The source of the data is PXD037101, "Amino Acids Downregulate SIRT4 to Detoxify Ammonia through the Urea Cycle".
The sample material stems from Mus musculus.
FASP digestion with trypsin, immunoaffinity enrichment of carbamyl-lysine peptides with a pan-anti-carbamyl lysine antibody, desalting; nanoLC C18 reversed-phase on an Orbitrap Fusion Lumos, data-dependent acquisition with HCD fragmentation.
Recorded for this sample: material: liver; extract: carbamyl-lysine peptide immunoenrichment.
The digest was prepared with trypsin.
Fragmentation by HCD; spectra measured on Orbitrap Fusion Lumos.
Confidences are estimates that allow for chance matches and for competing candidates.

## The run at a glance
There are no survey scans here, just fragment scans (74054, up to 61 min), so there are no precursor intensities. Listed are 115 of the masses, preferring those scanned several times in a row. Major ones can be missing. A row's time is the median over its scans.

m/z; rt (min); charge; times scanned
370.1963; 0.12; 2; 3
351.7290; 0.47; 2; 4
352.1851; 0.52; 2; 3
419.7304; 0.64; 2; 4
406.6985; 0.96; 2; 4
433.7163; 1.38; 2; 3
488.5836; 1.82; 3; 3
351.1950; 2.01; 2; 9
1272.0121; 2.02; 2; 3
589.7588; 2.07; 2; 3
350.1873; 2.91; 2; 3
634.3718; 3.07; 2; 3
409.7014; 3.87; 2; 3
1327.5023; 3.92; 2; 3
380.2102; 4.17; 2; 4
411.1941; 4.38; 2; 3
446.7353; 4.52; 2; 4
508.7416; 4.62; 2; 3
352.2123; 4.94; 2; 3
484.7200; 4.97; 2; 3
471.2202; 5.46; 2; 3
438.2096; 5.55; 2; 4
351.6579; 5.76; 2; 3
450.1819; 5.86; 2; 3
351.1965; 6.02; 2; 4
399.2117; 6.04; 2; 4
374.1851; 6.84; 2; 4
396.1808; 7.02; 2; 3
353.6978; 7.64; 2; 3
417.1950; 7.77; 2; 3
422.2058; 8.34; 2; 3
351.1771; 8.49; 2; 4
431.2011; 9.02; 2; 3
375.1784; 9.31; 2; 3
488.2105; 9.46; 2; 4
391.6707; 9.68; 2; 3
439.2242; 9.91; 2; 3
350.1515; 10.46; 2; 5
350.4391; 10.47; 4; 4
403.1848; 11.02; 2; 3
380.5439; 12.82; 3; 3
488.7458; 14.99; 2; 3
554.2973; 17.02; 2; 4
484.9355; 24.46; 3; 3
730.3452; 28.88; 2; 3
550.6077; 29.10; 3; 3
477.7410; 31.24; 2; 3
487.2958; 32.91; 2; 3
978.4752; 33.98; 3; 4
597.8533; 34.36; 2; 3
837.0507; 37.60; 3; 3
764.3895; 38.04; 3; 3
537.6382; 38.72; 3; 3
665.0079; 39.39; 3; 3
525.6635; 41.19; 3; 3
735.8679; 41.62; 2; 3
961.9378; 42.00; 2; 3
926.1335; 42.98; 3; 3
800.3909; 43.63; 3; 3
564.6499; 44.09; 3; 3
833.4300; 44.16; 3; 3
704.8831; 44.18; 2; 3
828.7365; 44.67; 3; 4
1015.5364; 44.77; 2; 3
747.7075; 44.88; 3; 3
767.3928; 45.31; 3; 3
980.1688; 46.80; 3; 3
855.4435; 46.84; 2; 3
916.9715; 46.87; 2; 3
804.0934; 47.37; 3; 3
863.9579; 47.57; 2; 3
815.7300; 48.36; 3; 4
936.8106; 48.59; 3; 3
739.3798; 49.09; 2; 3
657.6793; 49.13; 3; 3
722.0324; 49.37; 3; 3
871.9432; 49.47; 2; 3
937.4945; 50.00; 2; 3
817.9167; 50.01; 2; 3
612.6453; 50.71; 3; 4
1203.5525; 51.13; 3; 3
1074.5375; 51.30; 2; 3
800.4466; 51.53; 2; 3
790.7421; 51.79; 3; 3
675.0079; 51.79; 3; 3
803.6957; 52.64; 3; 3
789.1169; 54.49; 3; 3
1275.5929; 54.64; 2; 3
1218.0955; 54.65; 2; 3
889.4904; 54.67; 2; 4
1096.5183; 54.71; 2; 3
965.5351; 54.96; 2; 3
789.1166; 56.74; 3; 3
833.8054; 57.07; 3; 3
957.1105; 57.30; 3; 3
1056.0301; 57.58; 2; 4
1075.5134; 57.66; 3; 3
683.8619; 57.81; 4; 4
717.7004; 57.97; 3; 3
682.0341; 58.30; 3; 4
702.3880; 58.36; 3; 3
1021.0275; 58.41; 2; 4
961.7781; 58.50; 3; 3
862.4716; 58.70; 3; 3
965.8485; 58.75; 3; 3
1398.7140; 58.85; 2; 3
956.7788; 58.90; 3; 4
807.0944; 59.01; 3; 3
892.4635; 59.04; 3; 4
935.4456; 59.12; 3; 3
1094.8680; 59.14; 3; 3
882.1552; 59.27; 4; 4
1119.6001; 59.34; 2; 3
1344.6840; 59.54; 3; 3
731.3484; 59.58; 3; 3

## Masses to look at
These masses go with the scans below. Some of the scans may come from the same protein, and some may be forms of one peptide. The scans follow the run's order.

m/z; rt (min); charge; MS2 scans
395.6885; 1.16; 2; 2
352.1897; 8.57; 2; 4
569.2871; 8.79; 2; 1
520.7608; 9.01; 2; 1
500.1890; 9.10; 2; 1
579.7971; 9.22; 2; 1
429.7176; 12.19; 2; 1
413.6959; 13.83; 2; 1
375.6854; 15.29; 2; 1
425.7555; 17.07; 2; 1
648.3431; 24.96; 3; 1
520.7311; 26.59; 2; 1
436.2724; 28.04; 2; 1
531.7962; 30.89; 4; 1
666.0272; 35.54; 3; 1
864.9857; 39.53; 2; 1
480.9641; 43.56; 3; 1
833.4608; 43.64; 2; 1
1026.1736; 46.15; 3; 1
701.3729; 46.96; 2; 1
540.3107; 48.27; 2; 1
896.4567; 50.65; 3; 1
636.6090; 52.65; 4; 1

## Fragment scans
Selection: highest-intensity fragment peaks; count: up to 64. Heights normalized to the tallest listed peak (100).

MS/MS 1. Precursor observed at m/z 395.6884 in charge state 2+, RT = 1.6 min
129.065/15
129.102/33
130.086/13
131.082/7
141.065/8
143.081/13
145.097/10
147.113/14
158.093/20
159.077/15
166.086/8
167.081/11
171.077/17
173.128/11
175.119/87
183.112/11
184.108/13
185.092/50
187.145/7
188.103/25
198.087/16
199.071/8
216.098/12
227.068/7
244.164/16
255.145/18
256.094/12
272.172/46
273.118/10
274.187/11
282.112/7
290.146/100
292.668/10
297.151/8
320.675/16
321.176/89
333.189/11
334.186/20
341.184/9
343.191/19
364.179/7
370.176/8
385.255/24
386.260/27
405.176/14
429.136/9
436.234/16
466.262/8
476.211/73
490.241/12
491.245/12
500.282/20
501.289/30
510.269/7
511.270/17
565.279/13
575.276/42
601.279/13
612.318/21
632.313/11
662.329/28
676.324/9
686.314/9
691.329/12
Potential peptides:
* NTVADDR [0.99]
Protein: N-fatty-acyl-amino acid synthase/hydrolase PM20D1 (Pm20d1, Q8C165)
Ions assigned: y1-NH3 (158.093), y1 (175.119), a2 (188.103), b2-H2O (198.087), b2-NH3 (199.071), b2 (216.098), y2-NH3 (273.118), y2 (290.146), b3-H2O (297.151), y3 (405.176), y4 (476.211), y5 (575.276), y6 (676.324)

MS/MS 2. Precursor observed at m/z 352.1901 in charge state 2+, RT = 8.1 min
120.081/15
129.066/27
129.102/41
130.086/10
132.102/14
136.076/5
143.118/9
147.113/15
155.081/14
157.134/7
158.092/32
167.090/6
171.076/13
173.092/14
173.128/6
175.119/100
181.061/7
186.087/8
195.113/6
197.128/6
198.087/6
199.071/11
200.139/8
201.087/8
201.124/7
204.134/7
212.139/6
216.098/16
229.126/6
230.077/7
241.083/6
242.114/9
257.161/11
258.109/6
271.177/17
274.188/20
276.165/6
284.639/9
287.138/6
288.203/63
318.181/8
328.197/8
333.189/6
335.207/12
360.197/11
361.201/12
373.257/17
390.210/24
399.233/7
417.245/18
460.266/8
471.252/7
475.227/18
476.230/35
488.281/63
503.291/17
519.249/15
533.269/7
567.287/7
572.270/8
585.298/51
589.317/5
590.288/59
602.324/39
Potential peptides:
* AGASELR [0.50]
* AGSAELR [0.15]
* IAEAGSR [0.15]
Protein: Heat shock protein beta-2 (Hspb2, Q99PR8), if the peptide is right
Ions assigned under the best match: b2 (129.066), y1-NH3 (158.092), y1 (175.119), GAS-H2O internal (198.087), GAS internal (216.098), y2-NH3 (271.177), b4 (287.138), y2 (288.203), y3-H2O (399.233), y3 (417.245)

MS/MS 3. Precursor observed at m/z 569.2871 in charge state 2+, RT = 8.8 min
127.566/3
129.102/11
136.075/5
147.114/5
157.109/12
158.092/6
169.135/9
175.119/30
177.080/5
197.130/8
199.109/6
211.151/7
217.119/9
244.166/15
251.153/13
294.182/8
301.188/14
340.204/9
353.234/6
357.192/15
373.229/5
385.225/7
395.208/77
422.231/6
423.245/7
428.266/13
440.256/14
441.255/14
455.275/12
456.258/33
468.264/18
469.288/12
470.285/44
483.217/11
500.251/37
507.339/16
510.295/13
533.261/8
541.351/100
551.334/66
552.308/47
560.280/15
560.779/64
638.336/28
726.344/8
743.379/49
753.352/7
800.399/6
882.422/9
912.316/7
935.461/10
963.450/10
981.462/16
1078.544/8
Potential peptides:
* RVEDKDGYR [0.99]
Protein: Complement C4-B (C4b, P01029) (or a close relative)
Ions assigned: imm Y (136.075), y1-H2O (157.109), y1-NH3 (158.092), y1 (175.119), b3 (385.225), y3 (395.208), b4-NH3 (483.217), b4 (500.251), parent-H2O^2+ (560.280), parent-NH3^2+ (560.779), y5 (638.336), b6-NH3 (726.344), b6 (743.379), y6 (753.352), b7 (800.399), b8 (963.450), y8 (981.462)

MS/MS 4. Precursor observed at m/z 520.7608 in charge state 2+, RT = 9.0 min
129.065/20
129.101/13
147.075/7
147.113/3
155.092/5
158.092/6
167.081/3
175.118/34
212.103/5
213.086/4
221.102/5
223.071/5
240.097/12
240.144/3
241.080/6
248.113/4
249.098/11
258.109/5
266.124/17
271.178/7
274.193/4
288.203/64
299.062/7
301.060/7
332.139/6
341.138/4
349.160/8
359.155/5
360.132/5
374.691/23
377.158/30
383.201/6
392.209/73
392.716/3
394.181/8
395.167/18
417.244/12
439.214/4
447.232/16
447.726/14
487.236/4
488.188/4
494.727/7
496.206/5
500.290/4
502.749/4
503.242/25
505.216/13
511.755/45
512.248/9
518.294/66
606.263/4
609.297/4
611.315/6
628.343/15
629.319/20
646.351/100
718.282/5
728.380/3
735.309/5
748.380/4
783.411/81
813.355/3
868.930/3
Potential peptides:
* EQHQTEIR [0.99]
Protein: Cingulin-like protein 1 (Cgnl1, Q6AW69)
Ions assigned: y1-NH3 (158.092), y1 (175.118), b2-H2O (240.097), b2-NH3 (241.080), b2 (258.109), QH internal (266.124), y2-NH3 (271.178), y2 (288.203), QTE internal (359.155), b6^2+ (377.158), y6-H2O^2+ (383.201), y6^2+ (392.209), QHQ internal (394.181), b3 (395.167), y3 (417.244), y7-H2O^2+ (447.232), y7-NH3^2+ (447.726), b4-H2O (505.216), parent-H2O^2+ (511.755), parent-NH3^2+ (512.248), y4 (518.294), b5-H2O (606.263), y5-H2O (628.343), y5-NH3 (629.319), y5 (646.351), b6-H2O (735.309), y6 (783.411)

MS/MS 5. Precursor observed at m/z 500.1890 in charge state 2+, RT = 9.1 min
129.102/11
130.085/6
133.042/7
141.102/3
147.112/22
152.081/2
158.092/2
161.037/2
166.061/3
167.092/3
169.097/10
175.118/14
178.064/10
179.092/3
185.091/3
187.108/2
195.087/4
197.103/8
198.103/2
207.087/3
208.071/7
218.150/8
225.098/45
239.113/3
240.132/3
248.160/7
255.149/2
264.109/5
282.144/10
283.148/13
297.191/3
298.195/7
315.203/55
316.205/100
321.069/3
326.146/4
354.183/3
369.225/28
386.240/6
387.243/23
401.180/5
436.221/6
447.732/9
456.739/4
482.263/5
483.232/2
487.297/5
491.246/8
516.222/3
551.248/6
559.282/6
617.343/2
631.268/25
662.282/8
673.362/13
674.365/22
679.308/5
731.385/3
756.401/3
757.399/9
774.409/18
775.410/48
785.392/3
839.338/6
Potential peptides:
* C[Carbamidomethyl]C[Carbamidomethyl]QDGMTK [0.90]
Protein: Complement C4-B (C4b, P01029) (or a close relative)
Ions assigned: y1-H2O (129.102), y1-NH3 (130.085), a1 (133.042), y1 (147.112), y2 (248.160), b2 (321.069), y4 (436.221), y5 (551.248), y6-NH3 (662.282), y6 (679.308), y7 (839.338)

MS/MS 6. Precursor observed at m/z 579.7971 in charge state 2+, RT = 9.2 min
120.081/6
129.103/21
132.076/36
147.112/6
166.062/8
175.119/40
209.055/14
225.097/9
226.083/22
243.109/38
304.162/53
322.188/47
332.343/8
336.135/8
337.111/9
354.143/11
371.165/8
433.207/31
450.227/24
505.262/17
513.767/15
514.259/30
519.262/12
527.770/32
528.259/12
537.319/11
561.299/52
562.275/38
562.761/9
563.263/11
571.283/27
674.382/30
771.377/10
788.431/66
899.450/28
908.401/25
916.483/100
Potential peptides:
* NQQNIKEER [0.99]
Protein: Cingulin-like protein 1 (Cgnl1, Q6AW69)
Ions assigned: y1 (175.119), b2-H2O (225.097), b2-NH3 (226.083), b2 (243.109), y2 (304.162), b3-NH3 (354.143), b3 (371.165), y3 (433.207), y8-H2O^2+ (513.767), y8-NH3^2+ (514.259), y4 (561.299), parent-NH3^2+ (571.283), y5 (674.382), y6 (788.431), y7-NH3 (899.450), y7 (916.483)

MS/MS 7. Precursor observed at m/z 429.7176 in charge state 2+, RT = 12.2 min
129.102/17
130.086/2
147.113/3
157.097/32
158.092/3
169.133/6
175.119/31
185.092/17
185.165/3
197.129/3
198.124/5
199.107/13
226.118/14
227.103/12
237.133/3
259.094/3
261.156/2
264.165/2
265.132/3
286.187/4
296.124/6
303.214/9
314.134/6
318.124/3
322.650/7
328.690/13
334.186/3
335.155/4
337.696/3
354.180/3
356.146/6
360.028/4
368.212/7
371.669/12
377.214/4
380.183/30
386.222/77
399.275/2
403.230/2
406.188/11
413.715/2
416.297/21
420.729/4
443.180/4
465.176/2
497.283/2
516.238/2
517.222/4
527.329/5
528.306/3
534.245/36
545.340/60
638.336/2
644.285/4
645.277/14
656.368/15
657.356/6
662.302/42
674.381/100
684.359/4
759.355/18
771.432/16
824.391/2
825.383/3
Potential peptides:
* VPQQAC[Carbamidomethyl]R [0.99]
Protein: Complement C4-B (C4b, P01029) (or a close relative)
Ions assigned: y1-NH3 (158.092), a2 (169.133), y1 (175.119), b2 (197.129), y2-NH3 (318.124), y2 (335.155), PQQ internal (354.180), y6-NH3^2+ (371.669), y6^2+ (380.183), y3 (406.188), y4-H2O (516.238), y4-NH3 (517.222), y4 (534.245), y5-NH3 (645.277), y5 (662.302), y6 (759.355)
Probable second peptide in the scan: SPEEIKR [z=2] - b2 (185.092), y2 (303.214), b3 (314.134), y3 (416.297), b4 (443.180), y4 (545.340), y5 (674.381), b6 (684.359), y6 (771.432)

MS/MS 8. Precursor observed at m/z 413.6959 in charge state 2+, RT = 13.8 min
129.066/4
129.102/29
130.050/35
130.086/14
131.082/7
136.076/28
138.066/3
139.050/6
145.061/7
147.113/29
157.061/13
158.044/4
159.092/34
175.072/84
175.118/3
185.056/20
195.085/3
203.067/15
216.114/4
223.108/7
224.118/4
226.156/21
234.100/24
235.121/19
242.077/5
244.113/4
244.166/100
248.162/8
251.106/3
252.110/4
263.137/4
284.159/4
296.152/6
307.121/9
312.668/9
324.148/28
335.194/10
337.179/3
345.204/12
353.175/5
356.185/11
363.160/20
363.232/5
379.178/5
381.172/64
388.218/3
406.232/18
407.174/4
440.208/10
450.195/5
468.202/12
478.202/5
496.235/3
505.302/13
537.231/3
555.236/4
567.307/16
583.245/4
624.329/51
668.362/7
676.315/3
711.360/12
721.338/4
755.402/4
Potential peptides:
* DSGWHPK [0.95]
Protein: 3-oxoacyl-[acyl-carrier-protein] synthase, mitochondrial (Oxsm, Q9D404)
Ions assigned: y1-H2O (129.102), y1-NH3 (130.086), SG internal (145.061), y1 (147.113), imm W (159.092), a2 (175.072), b2-H2O (185.056), b2 (203.067), y2-H2O (226.156), HP internal (235.121), b3-H2O (242.077), y2 (244.166), y4^2+ (284.159), WH-CO internal (296.152), y5^2+ (312.668), WH internal (324.148), y6^2+ (356.185), GWH internal (381.172), SGWH internal (468.202), y4 (567.307), y5 (624.329), y6 (711.360)

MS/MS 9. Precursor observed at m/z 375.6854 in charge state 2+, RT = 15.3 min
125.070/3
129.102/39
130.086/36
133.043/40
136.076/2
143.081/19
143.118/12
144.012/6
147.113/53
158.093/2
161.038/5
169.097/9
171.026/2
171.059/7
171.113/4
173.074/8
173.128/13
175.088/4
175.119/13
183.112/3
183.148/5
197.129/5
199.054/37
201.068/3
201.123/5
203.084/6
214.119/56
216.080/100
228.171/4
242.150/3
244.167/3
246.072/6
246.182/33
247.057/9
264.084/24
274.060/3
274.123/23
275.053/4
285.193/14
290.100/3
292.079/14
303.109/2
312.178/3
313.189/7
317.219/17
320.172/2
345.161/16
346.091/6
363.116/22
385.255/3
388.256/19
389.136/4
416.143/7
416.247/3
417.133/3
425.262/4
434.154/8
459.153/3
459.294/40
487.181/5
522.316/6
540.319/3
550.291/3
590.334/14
Potential peptides:
* C[Carbamidomethyl]MAAAVK [0.99]
Protein: 3-oxoacyl-[acyl-carrier-protein] synthase, mitochondrial (Oxsm, Q9D404)
Ions assigned: y1-H2O (129.102), y1-NH3 (130.086), a1 (133.043), y1 (147.113), AAA internal (214.119), y2-H2O (228.171), AAV internal (242.150), y2 (246.182), a2 (264.084), MAA internal (274.123), b2 (292.079), AAAV internal (313.189), y3 (317.219), MAAA internal (345.161), b3 (363.116), y4 (388.256), b4-H2O (416.143), b4 (434.154), y5 (459.294), b5-H2O (487.181), y6 (590.334)

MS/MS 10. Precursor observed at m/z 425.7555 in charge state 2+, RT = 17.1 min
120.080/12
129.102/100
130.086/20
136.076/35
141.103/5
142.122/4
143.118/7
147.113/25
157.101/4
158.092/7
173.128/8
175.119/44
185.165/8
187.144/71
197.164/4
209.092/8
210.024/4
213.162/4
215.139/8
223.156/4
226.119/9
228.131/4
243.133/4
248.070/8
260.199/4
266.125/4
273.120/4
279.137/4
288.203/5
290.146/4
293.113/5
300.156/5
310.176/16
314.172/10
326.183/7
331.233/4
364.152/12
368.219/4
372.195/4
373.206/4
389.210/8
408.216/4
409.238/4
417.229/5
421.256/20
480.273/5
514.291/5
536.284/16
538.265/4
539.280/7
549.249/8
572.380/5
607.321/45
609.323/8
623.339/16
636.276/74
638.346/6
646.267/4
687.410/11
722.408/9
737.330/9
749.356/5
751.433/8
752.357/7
Potential peptides:
* KLEAVYK [0.99]
Protein: FERM, ARHGEF and pleckstrin domain-containing protein 2 (Farp2, Q91VS8)
Ions assigned: y1-H2O (129.102), y1-NH3 (130.086), imm Y (136.076), y1 (147.113), y2 (310.176), y5 (609.323), y6 (722.408)

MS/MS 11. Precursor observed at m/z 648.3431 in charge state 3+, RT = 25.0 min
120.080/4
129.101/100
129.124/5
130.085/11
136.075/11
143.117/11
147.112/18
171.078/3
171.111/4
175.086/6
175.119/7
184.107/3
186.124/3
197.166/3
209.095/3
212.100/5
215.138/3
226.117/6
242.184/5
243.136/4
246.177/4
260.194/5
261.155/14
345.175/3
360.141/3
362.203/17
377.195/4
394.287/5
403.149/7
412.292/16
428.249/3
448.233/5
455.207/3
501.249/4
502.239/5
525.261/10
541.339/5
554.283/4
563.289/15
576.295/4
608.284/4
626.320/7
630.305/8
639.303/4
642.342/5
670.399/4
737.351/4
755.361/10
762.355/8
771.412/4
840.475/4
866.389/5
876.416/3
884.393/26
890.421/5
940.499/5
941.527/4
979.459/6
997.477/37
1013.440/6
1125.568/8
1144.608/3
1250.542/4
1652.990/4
Potential peptides: no confident match

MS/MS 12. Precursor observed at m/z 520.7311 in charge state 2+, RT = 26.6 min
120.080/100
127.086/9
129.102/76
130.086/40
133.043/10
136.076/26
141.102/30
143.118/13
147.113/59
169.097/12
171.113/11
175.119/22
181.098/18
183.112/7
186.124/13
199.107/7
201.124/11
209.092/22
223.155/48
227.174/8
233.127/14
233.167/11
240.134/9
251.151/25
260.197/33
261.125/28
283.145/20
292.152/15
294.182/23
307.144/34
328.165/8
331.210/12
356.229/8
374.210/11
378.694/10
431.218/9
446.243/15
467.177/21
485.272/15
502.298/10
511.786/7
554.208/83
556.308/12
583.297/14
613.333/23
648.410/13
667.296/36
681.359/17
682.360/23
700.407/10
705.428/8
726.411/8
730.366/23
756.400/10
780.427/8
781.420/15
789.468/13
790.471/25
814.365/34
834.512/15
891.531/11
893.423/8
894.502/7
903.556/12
Potential peptides:
* EPFLSC[Carbamidomethyl]C[Carbamidomethyl]K [0.99]
Protein: Complement C4-B (C4b, P01029) (or a close relative)
Ions assigned: imm F (120.080), y1-H2O (129.102), y1-NH3 (130.086), imm C(cam) (133.043), y1 (147.113), a2 (199.107), b2-H2O (209.092), y2 (307.144), y3 (467.177), y4 (554.208), y5 (667.296), y6 (814.365)

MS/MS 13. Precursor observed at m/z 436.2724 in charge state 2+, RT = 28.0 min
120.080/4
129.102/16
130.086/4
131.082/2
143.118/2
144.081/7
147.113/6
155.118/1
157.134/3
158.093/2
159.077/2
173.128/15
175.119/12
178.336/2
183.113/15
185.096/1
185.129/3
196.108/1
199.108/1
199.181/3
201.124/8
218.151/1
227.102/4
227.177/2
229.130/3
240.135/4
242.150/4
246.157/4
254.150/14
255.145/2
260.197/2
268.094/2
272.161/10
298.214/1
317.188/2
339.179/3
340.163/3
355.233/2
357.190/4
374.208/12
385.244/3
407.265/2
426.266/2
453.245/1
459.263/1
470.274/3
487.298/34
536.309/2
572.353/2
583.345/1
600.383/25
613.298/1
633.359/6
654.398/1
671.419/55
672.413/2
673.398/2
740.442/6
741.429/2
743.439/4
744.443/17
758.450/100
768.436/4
Potential peptides:
* ISALLQAR [0.99]
Protein: N-fatty-acyl-amino acid synthase/hydrolase PM20D1 (Pm20d1, Q8C165)
Ions assigned: SA-CO internal (131.082), AL-CO internal (157.134), y1-NH3 (158.093), SA internal (159.077), a2 (173.128), y1 (175.119), b2-H2O (183.113), AL internal (185.129), LL-CO internal (199.181), b2 (201.124), LL internal (227.177), y2-NH3 (229.130), LQ internal (242.150), y2 (246.157), b3-H2O (254.150), b3 (272.161), ALL internal (298.214), LLQ internal (355.233), y3-NH3 (357.190), b4 (385.244), y4-NH3 (470.274), y4 (487.298), y5 (600.383), y6-NH3 (654.398), y6 (671.419), y7-H2O (740.442), y7-NH3 (741.429), y7 (758.450)

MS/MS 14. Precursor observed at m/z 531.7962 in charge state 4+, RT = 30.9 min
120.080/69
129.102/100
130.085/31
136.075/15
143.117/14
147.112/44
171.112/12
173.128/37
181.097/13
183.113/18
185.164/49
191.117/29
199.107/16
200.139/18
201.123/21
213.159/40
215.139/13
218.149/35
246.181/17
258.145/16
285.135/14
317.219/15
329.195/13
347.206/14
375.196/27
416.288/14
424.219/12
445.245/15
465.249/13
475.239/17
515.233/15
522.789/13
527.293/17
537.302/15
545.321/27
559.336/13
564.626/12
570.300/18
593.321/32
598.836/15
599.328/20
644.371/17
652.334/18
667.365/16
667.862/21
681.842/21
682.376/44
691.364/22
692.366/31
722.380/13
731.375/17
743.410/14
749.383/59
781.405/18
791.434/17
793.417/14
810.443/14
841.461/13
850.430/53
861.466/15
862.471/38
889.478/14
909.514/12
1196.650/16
Potential peptides:
* KAFPTVFHSSLVQHEVVAK [0.99]
Protein: N-fatty-acyl-amino acid synthase/hydrolase PM20D1 (Pm20d1, Q8C165)
Ions assigned: imm F (120.080), y1-H2O (129.102), y1-NH3 (130.085), VA-CO internal (143.117), y1 (147.112), VA internal (171.112), PT-H2O internal (181.097), b2-NH3 (183.113), LV-CO internal (185.164), PT internal (199.107), b2 (200.139), y2-NH3 (201.123), LV internal (213.159), y2 (218.149), FH internal (285.135), y3 (317.219), b3-H2O (329.195), b3 (347.206), y4 (416.288), y12^3+ (445.245), b14^3+ (527.293), y5 (545.321), b15^3+ (570.300), y16^3+ (593.321), y11^2+ (598.836), b11-H2O^2+ (599.328), b6 (644.371), y12^2+ (667.365), y12^2+ isotope (667.862), y6 (682.376), b14-H2O^2+ (781.405), b7 (791.434), y7-NH3 (793.417), y7 (810.443), y16^2+ (889.478), y8 (909.514), y11 (1196.650)

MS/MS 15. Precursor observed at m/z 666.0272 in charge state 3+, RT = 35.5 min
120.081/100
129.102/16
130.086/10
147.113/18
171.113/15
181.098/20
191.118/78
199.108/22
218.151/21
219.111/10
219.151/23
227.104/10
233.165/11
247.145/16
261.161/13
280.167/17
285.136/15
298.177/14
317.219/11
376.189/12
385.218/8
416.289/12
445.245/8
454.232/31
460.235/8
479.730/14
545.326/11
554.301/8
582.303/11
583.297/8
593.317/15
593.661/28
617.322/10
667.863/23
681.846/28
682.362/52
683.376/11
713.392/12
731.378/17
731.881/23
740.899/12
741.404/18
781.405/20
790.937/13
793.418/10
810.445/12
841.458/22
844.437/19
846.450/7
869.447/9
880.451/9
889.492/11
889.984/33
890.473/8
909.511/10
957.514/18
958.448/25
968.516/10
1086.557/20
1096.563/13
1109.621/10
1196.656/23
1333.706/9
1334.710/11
Compared with scan 14, this peptide measures about 128.10 Da lighter. Recurring here: that scan's y2, y3, y4, y5, y7, y8, y11 and y16^2+. Shifted by that mass: scan 14's b3 to 219.111 (b2 here).
Potential peptides:
* AFPTVFHSSLVQHEVVAK [0.99]
Protein: N-fatty-acyl-amino acid synthase/hydrolase PM20D1 (Pm20d1, Q8C165)
Ions assigned: imm F (120.081), y1-H2O (129.102), y1-NH3 (130.086), y1 (147.113), a2 (191.118), y2 (218.151), b2 (219.111), PTV-H2O internal (280.167), PTV internal (298.177), y3 (317.219), y4 (416.289), FPTV internal (445.245), y5 (545.326), PTVFH internal (582.303), y13-H2O^2+ (731.881), y13^2+ (740.899), y13^2+ isotope (741.404), y7-NH3 (793.418), y7 (810.445), b8-H2O (869.447), y16^2+ (889.492), y8 (909.511), y10 (1109.621), y11 (1196.656), y12 (1333.706), y12 isotope (1334.710)
Probable second peptide in the scan: VFELMTNLHTK [z=2] - b2 (247.145), y3 (385.218), y6 (713.392), y7 (844.437), y8 (957.514), y9 (1086.557)

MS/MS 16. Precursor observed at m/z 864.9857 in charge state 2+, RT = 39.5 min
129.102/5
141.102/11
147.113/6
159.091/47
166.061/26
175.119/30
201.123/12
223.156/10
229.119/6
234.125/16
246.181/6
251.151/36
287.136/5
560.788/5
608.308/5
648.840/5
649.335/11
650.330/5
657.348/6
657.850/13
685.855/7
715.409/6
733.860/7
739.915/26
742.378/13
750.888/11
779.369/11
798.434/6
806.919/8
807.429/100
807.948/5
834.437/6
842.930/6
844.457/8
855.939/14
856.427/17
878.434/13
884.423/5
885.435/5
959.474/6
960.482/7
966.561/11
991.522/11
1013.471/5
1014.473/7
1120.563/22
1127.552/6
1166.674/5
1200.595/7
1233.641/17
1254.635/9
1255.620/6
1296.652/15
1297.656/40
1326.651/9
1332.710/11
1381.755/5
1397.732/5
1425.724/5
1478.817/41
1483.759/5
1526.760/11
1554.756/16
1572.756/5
Potential peptides:
* IHPSQTVHEVLELVK [0.99]
Protein: N-fatty-acyl-amino acid synthase/hydrolase PM20D1 (Pm20d1, Q8C165)
Ions assigned: y1-H2O (129.102), y1 (147.113), a2 (223.156), y2 (246.181), b2 (251.151), b12^2+ (685.855), y13^2+ (739.915), y8 (966.561), y10 (1166.674), y12 (1381.755), y13 (1478.817)
Probable second peptide in the scan: DIWPTRDEIQAVER [z=2] - y1 (175.119), b2 (229.119), y6 (715.409), y7 (844.457), b7 (884.423), y8 (959.474), b8 (1013.471)

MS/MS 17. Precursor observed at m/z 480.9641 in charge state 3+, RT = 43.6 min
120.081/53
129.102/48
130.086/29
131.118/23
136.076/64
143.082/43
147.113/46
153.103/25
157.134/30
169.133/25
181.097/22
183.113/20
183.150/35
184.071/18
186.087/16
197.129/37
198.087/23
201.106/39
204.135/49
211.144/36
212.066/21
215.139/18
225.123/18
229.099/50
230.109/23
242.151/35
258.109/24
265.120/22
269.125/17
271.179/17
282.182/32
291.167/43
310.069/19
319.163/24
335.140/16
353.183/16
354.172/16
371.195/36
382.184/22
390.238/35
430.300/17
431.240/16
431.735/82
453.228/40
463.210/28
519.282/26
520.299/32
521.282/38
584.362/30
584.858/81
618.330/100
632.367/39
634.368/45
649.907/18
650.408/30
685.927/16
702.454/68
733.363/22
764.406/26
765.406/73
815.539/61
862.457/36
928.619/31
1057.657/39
Potential peptides:
* AALQELLSK[Carbamidomethyl]GLIK [0.75]
Protein: Small ribosomal subunit protein eS25 (Rps25, P62852), if the peptide is right
Ions assigned: y1-H2O (129.102), y1-NH3 (130.086), b2 (143.082), y1 (147.113), LQE-H2O internal (353.183), LQE internal (371.195), y4 (430.300), y10-H2O^2+ (584.362), y10-NH3^2+ (584.858), y11^2+ (649.907), y6 (702.454), y7 (815.539), y8 (928.619), y9 (1057.657)

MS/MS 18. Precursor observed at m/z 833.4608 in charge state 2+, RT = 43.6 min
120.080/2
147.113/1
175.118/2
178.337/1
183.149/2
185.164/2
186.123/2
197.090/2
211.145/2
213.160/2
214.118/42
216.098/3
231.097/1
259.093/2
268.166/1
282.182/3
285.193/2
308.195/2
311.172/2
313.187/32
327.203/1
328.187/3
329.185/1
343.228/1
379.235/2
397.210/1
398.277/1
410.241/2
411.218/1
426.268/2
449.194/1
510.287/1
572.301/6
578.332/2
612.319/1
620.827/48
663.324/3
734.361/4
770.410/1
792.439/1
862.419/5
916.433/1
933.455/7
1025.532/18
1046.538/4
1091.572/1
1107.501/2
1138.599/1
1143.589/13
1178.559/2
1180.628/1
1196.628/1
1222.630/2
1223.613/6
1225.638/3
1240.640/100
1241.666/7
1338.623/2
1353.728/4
Potential peptides:
* VNVIPPLAQATINC[Carbamidomethyl]R [0.99]
Protein: N-fatty-acyl-amino acid synthase/hydrolase PM20D1 (Pm20d1, Q8C165)
Ions assigned: y1 (175.118), IP-CO internal (183.149), VI-CO internal (185.164), a2 (186.123), b2-NH3 (197.090), IP internal (211.145), VI internal (213.160), b2 (214.118), PLA internal (282.182), a3 (285.193), IPP internal (308.195), b3 (313.187), NVI internal (327.203), PPLA internal (379.235), a4 (398.277), PLAQ internal (410.241), b4 (426.268), y3 (449.194), y10^2+ (572.301), PPLAQA internal (578.332), y11-NH3^2+ (612.319), y11^2+ (620.827), y5 (663.324), y6 (734.361), y7 (862.419), y8-NH3 (916.433), y8 (933.455), y9 (1046.538), y10 (1143.589), y11-H2O (1222.630), y11-NH3 (1223.613), y11 (1240.640), y12 (1353.728)

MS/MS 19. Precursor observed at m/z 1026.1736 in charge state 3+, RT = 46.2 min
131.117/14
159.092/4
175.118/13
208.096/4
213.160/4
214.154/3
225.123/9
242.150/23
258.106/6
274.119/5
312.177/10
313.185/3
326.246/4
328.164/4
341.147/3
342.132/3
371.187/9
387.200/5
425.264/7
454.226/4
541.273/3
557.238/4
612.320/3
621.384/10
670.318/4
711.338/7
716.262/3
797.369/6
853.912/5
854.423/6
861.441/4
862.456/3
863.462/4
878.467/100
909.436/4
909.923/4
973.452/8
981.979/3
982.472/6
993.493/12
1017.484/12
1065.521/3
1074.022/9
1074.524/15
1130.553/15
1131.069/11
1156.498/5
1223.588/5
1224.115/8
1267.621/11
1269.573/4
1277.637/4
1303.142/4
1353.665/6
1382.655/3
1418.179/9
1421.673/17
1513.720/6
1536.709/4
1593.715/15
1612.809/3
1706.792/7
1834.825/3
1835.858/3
Potential peptides:
* LQETASWLLAQQ[Deamidated]LGDGSFHDPC[Carbamidomethyl]PVIHR [0.70]
* LQETASWLLAQ[Deamidated]QLGDGSFHDPC[Carbamidomethyl]PVIHR [0.15]
Too few site-determining ions to place the modification firmly.
Protein: Complement C4-B (C4b, P01029) (or a close relative)
Ions assigned under the best match: imm W (159.092), y1 (175.118), VI internal (213.160), a2 (214.154), b2-NH3 (225.123), b2 (242.150), SW internal (274.119), y2 (312.177), LAQ internal (313.185), b3 (371.187), SWL internal (387.200), y3 (425.264), b4-H2O (454.226), y5 (621.384), y12^2+ (711.338), y14^2+ (797.369), y15^2+ (853.912), y7-NH3 (861.441), y7 (878.467), y16-H2O^2+ (909.436), y16-NH3^2+ (909.923), y17-H2O^2+ (973.452), y17^2+ (982.472), y8 (993.493), y19-H2O^2+ (1065.521), y19^2+ (1074.524), y9 (1130.553), y20^2+ (1131.069), y21^2+ (1224.115), y22^2+ (1267.621), y10 (1277.637), y23^2+ (1303.142), y24^2+ (1353.665), y25^2+ (1418.179), y12 (1421.673), y13 (1536.709), y14 (1593.715), y15 (1706.792), y16 (1835.858)

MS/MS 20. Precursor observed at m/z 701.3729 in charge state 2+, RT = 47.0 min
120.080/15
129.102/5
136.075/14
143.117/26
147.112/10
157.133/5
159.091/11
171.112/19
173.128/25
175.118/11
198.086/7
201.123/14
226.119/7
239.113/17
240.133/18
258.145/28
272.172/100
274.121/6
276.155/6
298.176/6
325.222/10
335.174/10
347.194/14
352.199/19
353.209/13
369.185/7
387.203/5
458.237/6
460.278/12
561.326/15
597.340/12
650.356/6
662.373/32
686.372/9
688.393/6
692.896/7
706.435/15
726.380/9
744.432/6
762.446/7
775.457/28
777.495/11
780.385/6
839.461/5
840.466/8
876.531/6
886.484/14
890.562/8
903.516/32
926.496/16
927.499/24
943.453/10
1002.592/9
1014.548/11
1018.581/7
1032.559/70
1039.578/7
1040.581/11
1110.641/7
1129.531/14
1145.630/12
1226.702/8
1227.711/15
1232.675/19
Potential peptides:
* GTGFLSIEPLDPR [0.99]
Protein: Complement C4-B (C4b, P01029) (or a close relative)
Ions assigned: imm F (120.080), y1 (175.118), b3-H2O (198.086), y2 (272.172), y3-H2O (369.185), y3 (387.203), b5-H2O (458.237), y5 (597.340), y6 (726.380), y7 (839.461), y8 (926.496), y9 (1039.578)

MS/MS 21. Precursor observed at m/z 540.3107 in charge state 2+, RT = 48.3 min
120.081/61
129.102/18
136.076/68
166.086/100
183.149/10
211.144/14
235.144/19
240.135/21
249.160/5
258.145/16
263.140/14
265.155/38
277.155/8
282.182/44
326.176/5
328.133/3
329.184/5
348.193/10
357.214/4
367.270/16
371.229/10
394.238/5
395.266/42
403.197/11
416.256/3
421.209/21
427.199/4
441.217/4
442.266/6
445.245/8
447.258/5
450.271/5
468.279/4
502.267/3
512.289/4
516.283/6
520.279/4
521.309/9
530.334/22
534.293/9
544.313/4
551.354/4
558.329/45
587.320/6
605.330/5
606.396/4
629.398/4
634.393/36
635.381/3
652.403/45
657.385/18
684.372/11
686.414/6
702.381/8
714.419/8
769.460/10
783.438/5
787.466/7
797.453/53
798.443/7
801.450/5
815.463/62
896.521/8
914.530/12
Potential peptides:
* QEALLFLVF [0.90]
Protein: F-box DNA helicase 1 (Fbh1, Q8K2I9)
Ions assigned: imm F (120.081), y1 (166.086), y2 (265.155), b6-H2O (684.372), b6 (702.381), a7 (787.466), b7-H2O (797.453), b7-NH3 (798.443), b7 (815.463), b8-H2O (896.521), b8 (914.530)

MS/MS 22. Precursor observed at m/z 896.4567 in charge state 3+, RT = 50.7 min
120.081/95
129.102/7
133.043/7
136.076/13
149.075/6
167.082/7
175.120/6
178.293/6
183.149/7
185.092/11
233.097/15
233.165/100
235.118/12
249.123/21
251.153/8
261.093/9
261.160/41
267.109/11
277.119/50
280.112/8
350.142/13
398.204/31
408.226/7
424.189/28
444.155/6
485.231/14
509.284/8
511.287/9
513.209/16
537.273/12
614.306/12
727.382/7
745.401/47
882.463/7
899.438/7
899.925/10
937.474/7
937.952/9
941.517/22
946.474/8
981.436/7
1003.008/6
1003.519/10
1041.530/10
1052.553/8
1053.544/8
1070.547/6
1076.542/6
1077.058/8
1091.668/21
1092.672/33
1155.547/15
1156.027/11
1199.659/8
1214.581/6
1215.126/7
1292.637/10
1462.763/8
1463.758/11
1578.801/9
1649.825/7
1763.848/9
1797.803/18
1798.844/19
Potential peptides:
* FIFEFIQNADTYKEPVPHLHEL [0.90]
Protein: N-fatty-acyl-amino acid synthase/hydrolase PM20D1 (Pm20d1, Q8C165)
Ions assigned: imm F (120.081), imm Y (136.076), a2 (233.165), PH internal (235.118), FE-CO internal (249.123), b2 (261.160), HE internal (267.109), FE internal (277.119), y3 (398.204), b3 (408.226), FEF internal (424.189), y4 (511.287), b4 (537.273), PHLHE internal (614.306), y6-H2O (727.382), y6 (745.401), y16-NH3^2+ (937.474), y8 (941.517), y9-H2O (1052.553), y9 (1070.547), y12 (1462.763), y12 isotope (1463.758)

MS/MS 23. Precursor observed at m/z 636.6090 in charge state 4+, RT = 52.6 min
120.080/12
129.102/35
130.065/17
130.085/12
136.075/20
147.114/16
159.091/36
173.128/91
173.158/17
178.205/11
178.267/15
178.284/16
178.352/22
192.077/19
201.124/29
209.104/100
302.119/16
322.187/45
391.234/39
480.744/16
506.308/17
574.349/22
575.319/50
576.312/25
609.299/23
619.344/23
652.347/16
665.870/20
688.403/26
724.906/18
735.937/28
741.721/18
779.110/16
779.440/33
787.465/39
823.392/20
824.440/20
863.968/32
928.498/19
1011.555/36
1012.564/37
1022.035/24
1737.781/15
Potential peptides:
* AHLLADMAHISGLVAAK[Carbamidomethyl]VIPSPFK [0.65]
Protein: Serine hydroxymethyltransferase, mitochondrial (Shmt2, Q9CZN7), if the peptide is right
Ions assigned: imm F (120.080), y1-H2O (129.102), y1-NH3 (130.085), y1 (147.114), IS-CO internal (173.128), IS internal (201.124), b2 (209.104), b3 (322.187), y3 (391.234), b9^2+ (480.744), b5 (506.308), y16^3+ (574.349), y5 (575.319), b18^3+ (619.344), y6 (688.403), y14^2+ (735.937), y22^3+ (779.110), y22^3+ isotope (779.440), y7 (787.465)

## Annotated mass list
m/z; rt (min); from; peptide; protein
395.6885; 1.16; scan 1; NTVADDR; Pm20d1
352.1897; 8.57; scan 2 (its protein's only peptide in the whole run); AGASELR (uncertain); Hspb2, if the peptide is right (rests on one peptide)
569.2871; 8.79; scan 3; RVEDKDGYR; C4b (or a close relative)
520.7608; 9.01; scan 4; EQHQTEIR; Cgnl1
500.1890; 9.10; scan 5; C[Carbamidomethyl]C[Carbamidomethyl]QDGMTK; C4b (or a close relative)
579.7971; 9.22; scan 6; NQQNIKEER; Cgnl1
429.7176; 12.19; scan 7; VPQQAC[Carbamidomethyl]R; C4b (or a close relative)
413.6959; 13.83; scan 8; DSGWHPK; Oxsm
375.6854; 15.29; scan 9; C[Carbamidomethyl]MAAAVK; Oxsm
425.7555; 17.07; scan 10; KLEAVYK; Farp2
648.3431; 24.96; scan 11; unknown; -
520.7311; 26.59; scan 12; EPFLSC[Carbamidomethyl]C[Carbamidomethyl]K; C4b (or a close relative)
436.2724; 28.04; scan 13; ISALLQAR; Pm20d1
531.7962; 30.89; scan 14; KAFPTVFHSSLVQHEVVAK; Pm20d1
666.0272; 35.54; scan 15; AFPTVFHSSLVQHEVVAK; Pm20d1
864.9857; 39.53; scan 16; IHPSQTVHEVLELVK; Pm20d1
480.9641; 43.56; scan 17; AALQELLSK[Carbamidomethyl]GLIK (uncertain); Rps25, if the peptide is right
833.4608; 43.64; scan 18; VNVIPPLAQATINC[Carbamidomethyl]R; Pm20d1
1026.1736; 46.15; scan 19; LQETASWLLAQQ[Deamidated]LGDGSFHDPC[Carbamidomethyl]PVIHR (site uncertain); C4b (or a close relative)
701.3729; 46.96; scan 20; GTGFLSIEPLDPR; C4b (or a close relative)
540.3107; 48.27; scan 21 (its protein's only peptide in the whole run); QEALLFLVF; Fbh1 (rests on one peptide)
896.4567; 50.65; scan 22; FIFEFIQNADTYKEPVPHLHEL; Pm20d1
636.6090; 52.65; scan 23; AHLLADMAHISGLVAAK[Carbamidomethyl]VIPSPFK (uncertain); Shmt2, if the peptide is right

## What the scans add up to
- Scans 1, 13, 14, 15, 16, 18 and 22: 7 peptides of N-fatty-acyl-amino acid synthase/hydrolase PM20D1 (Pm20d1, Q8C165). These scans cover residues 85-103, 202-209, 350-386 and 482-503 of its 503 residues.
- Scans 3, 5, 7, 12, 19 and 20: 6 peptides of Complement C4-B (C4b, P01029). These scans cover residues 466-478, 700-707, 721-735, 1096-1122 and 1599-1607 of its 1738 residues. Each could also come from a close relative.
- Scans 4 and 6: 2 peptides of Cingulin-like protein 1 (Cgnl1, Q6AW69). These scans cover residues 632-640 and 690-697 of its 1297 residues.
- Scans 8 and 9: 2 peptides of 3-oxoacyl-[acyl-carrier-protein] synthase, mitochondrial (Oxsm, Q9D404). These scans cover residues 132-138 and 327-333 of its 459 residues.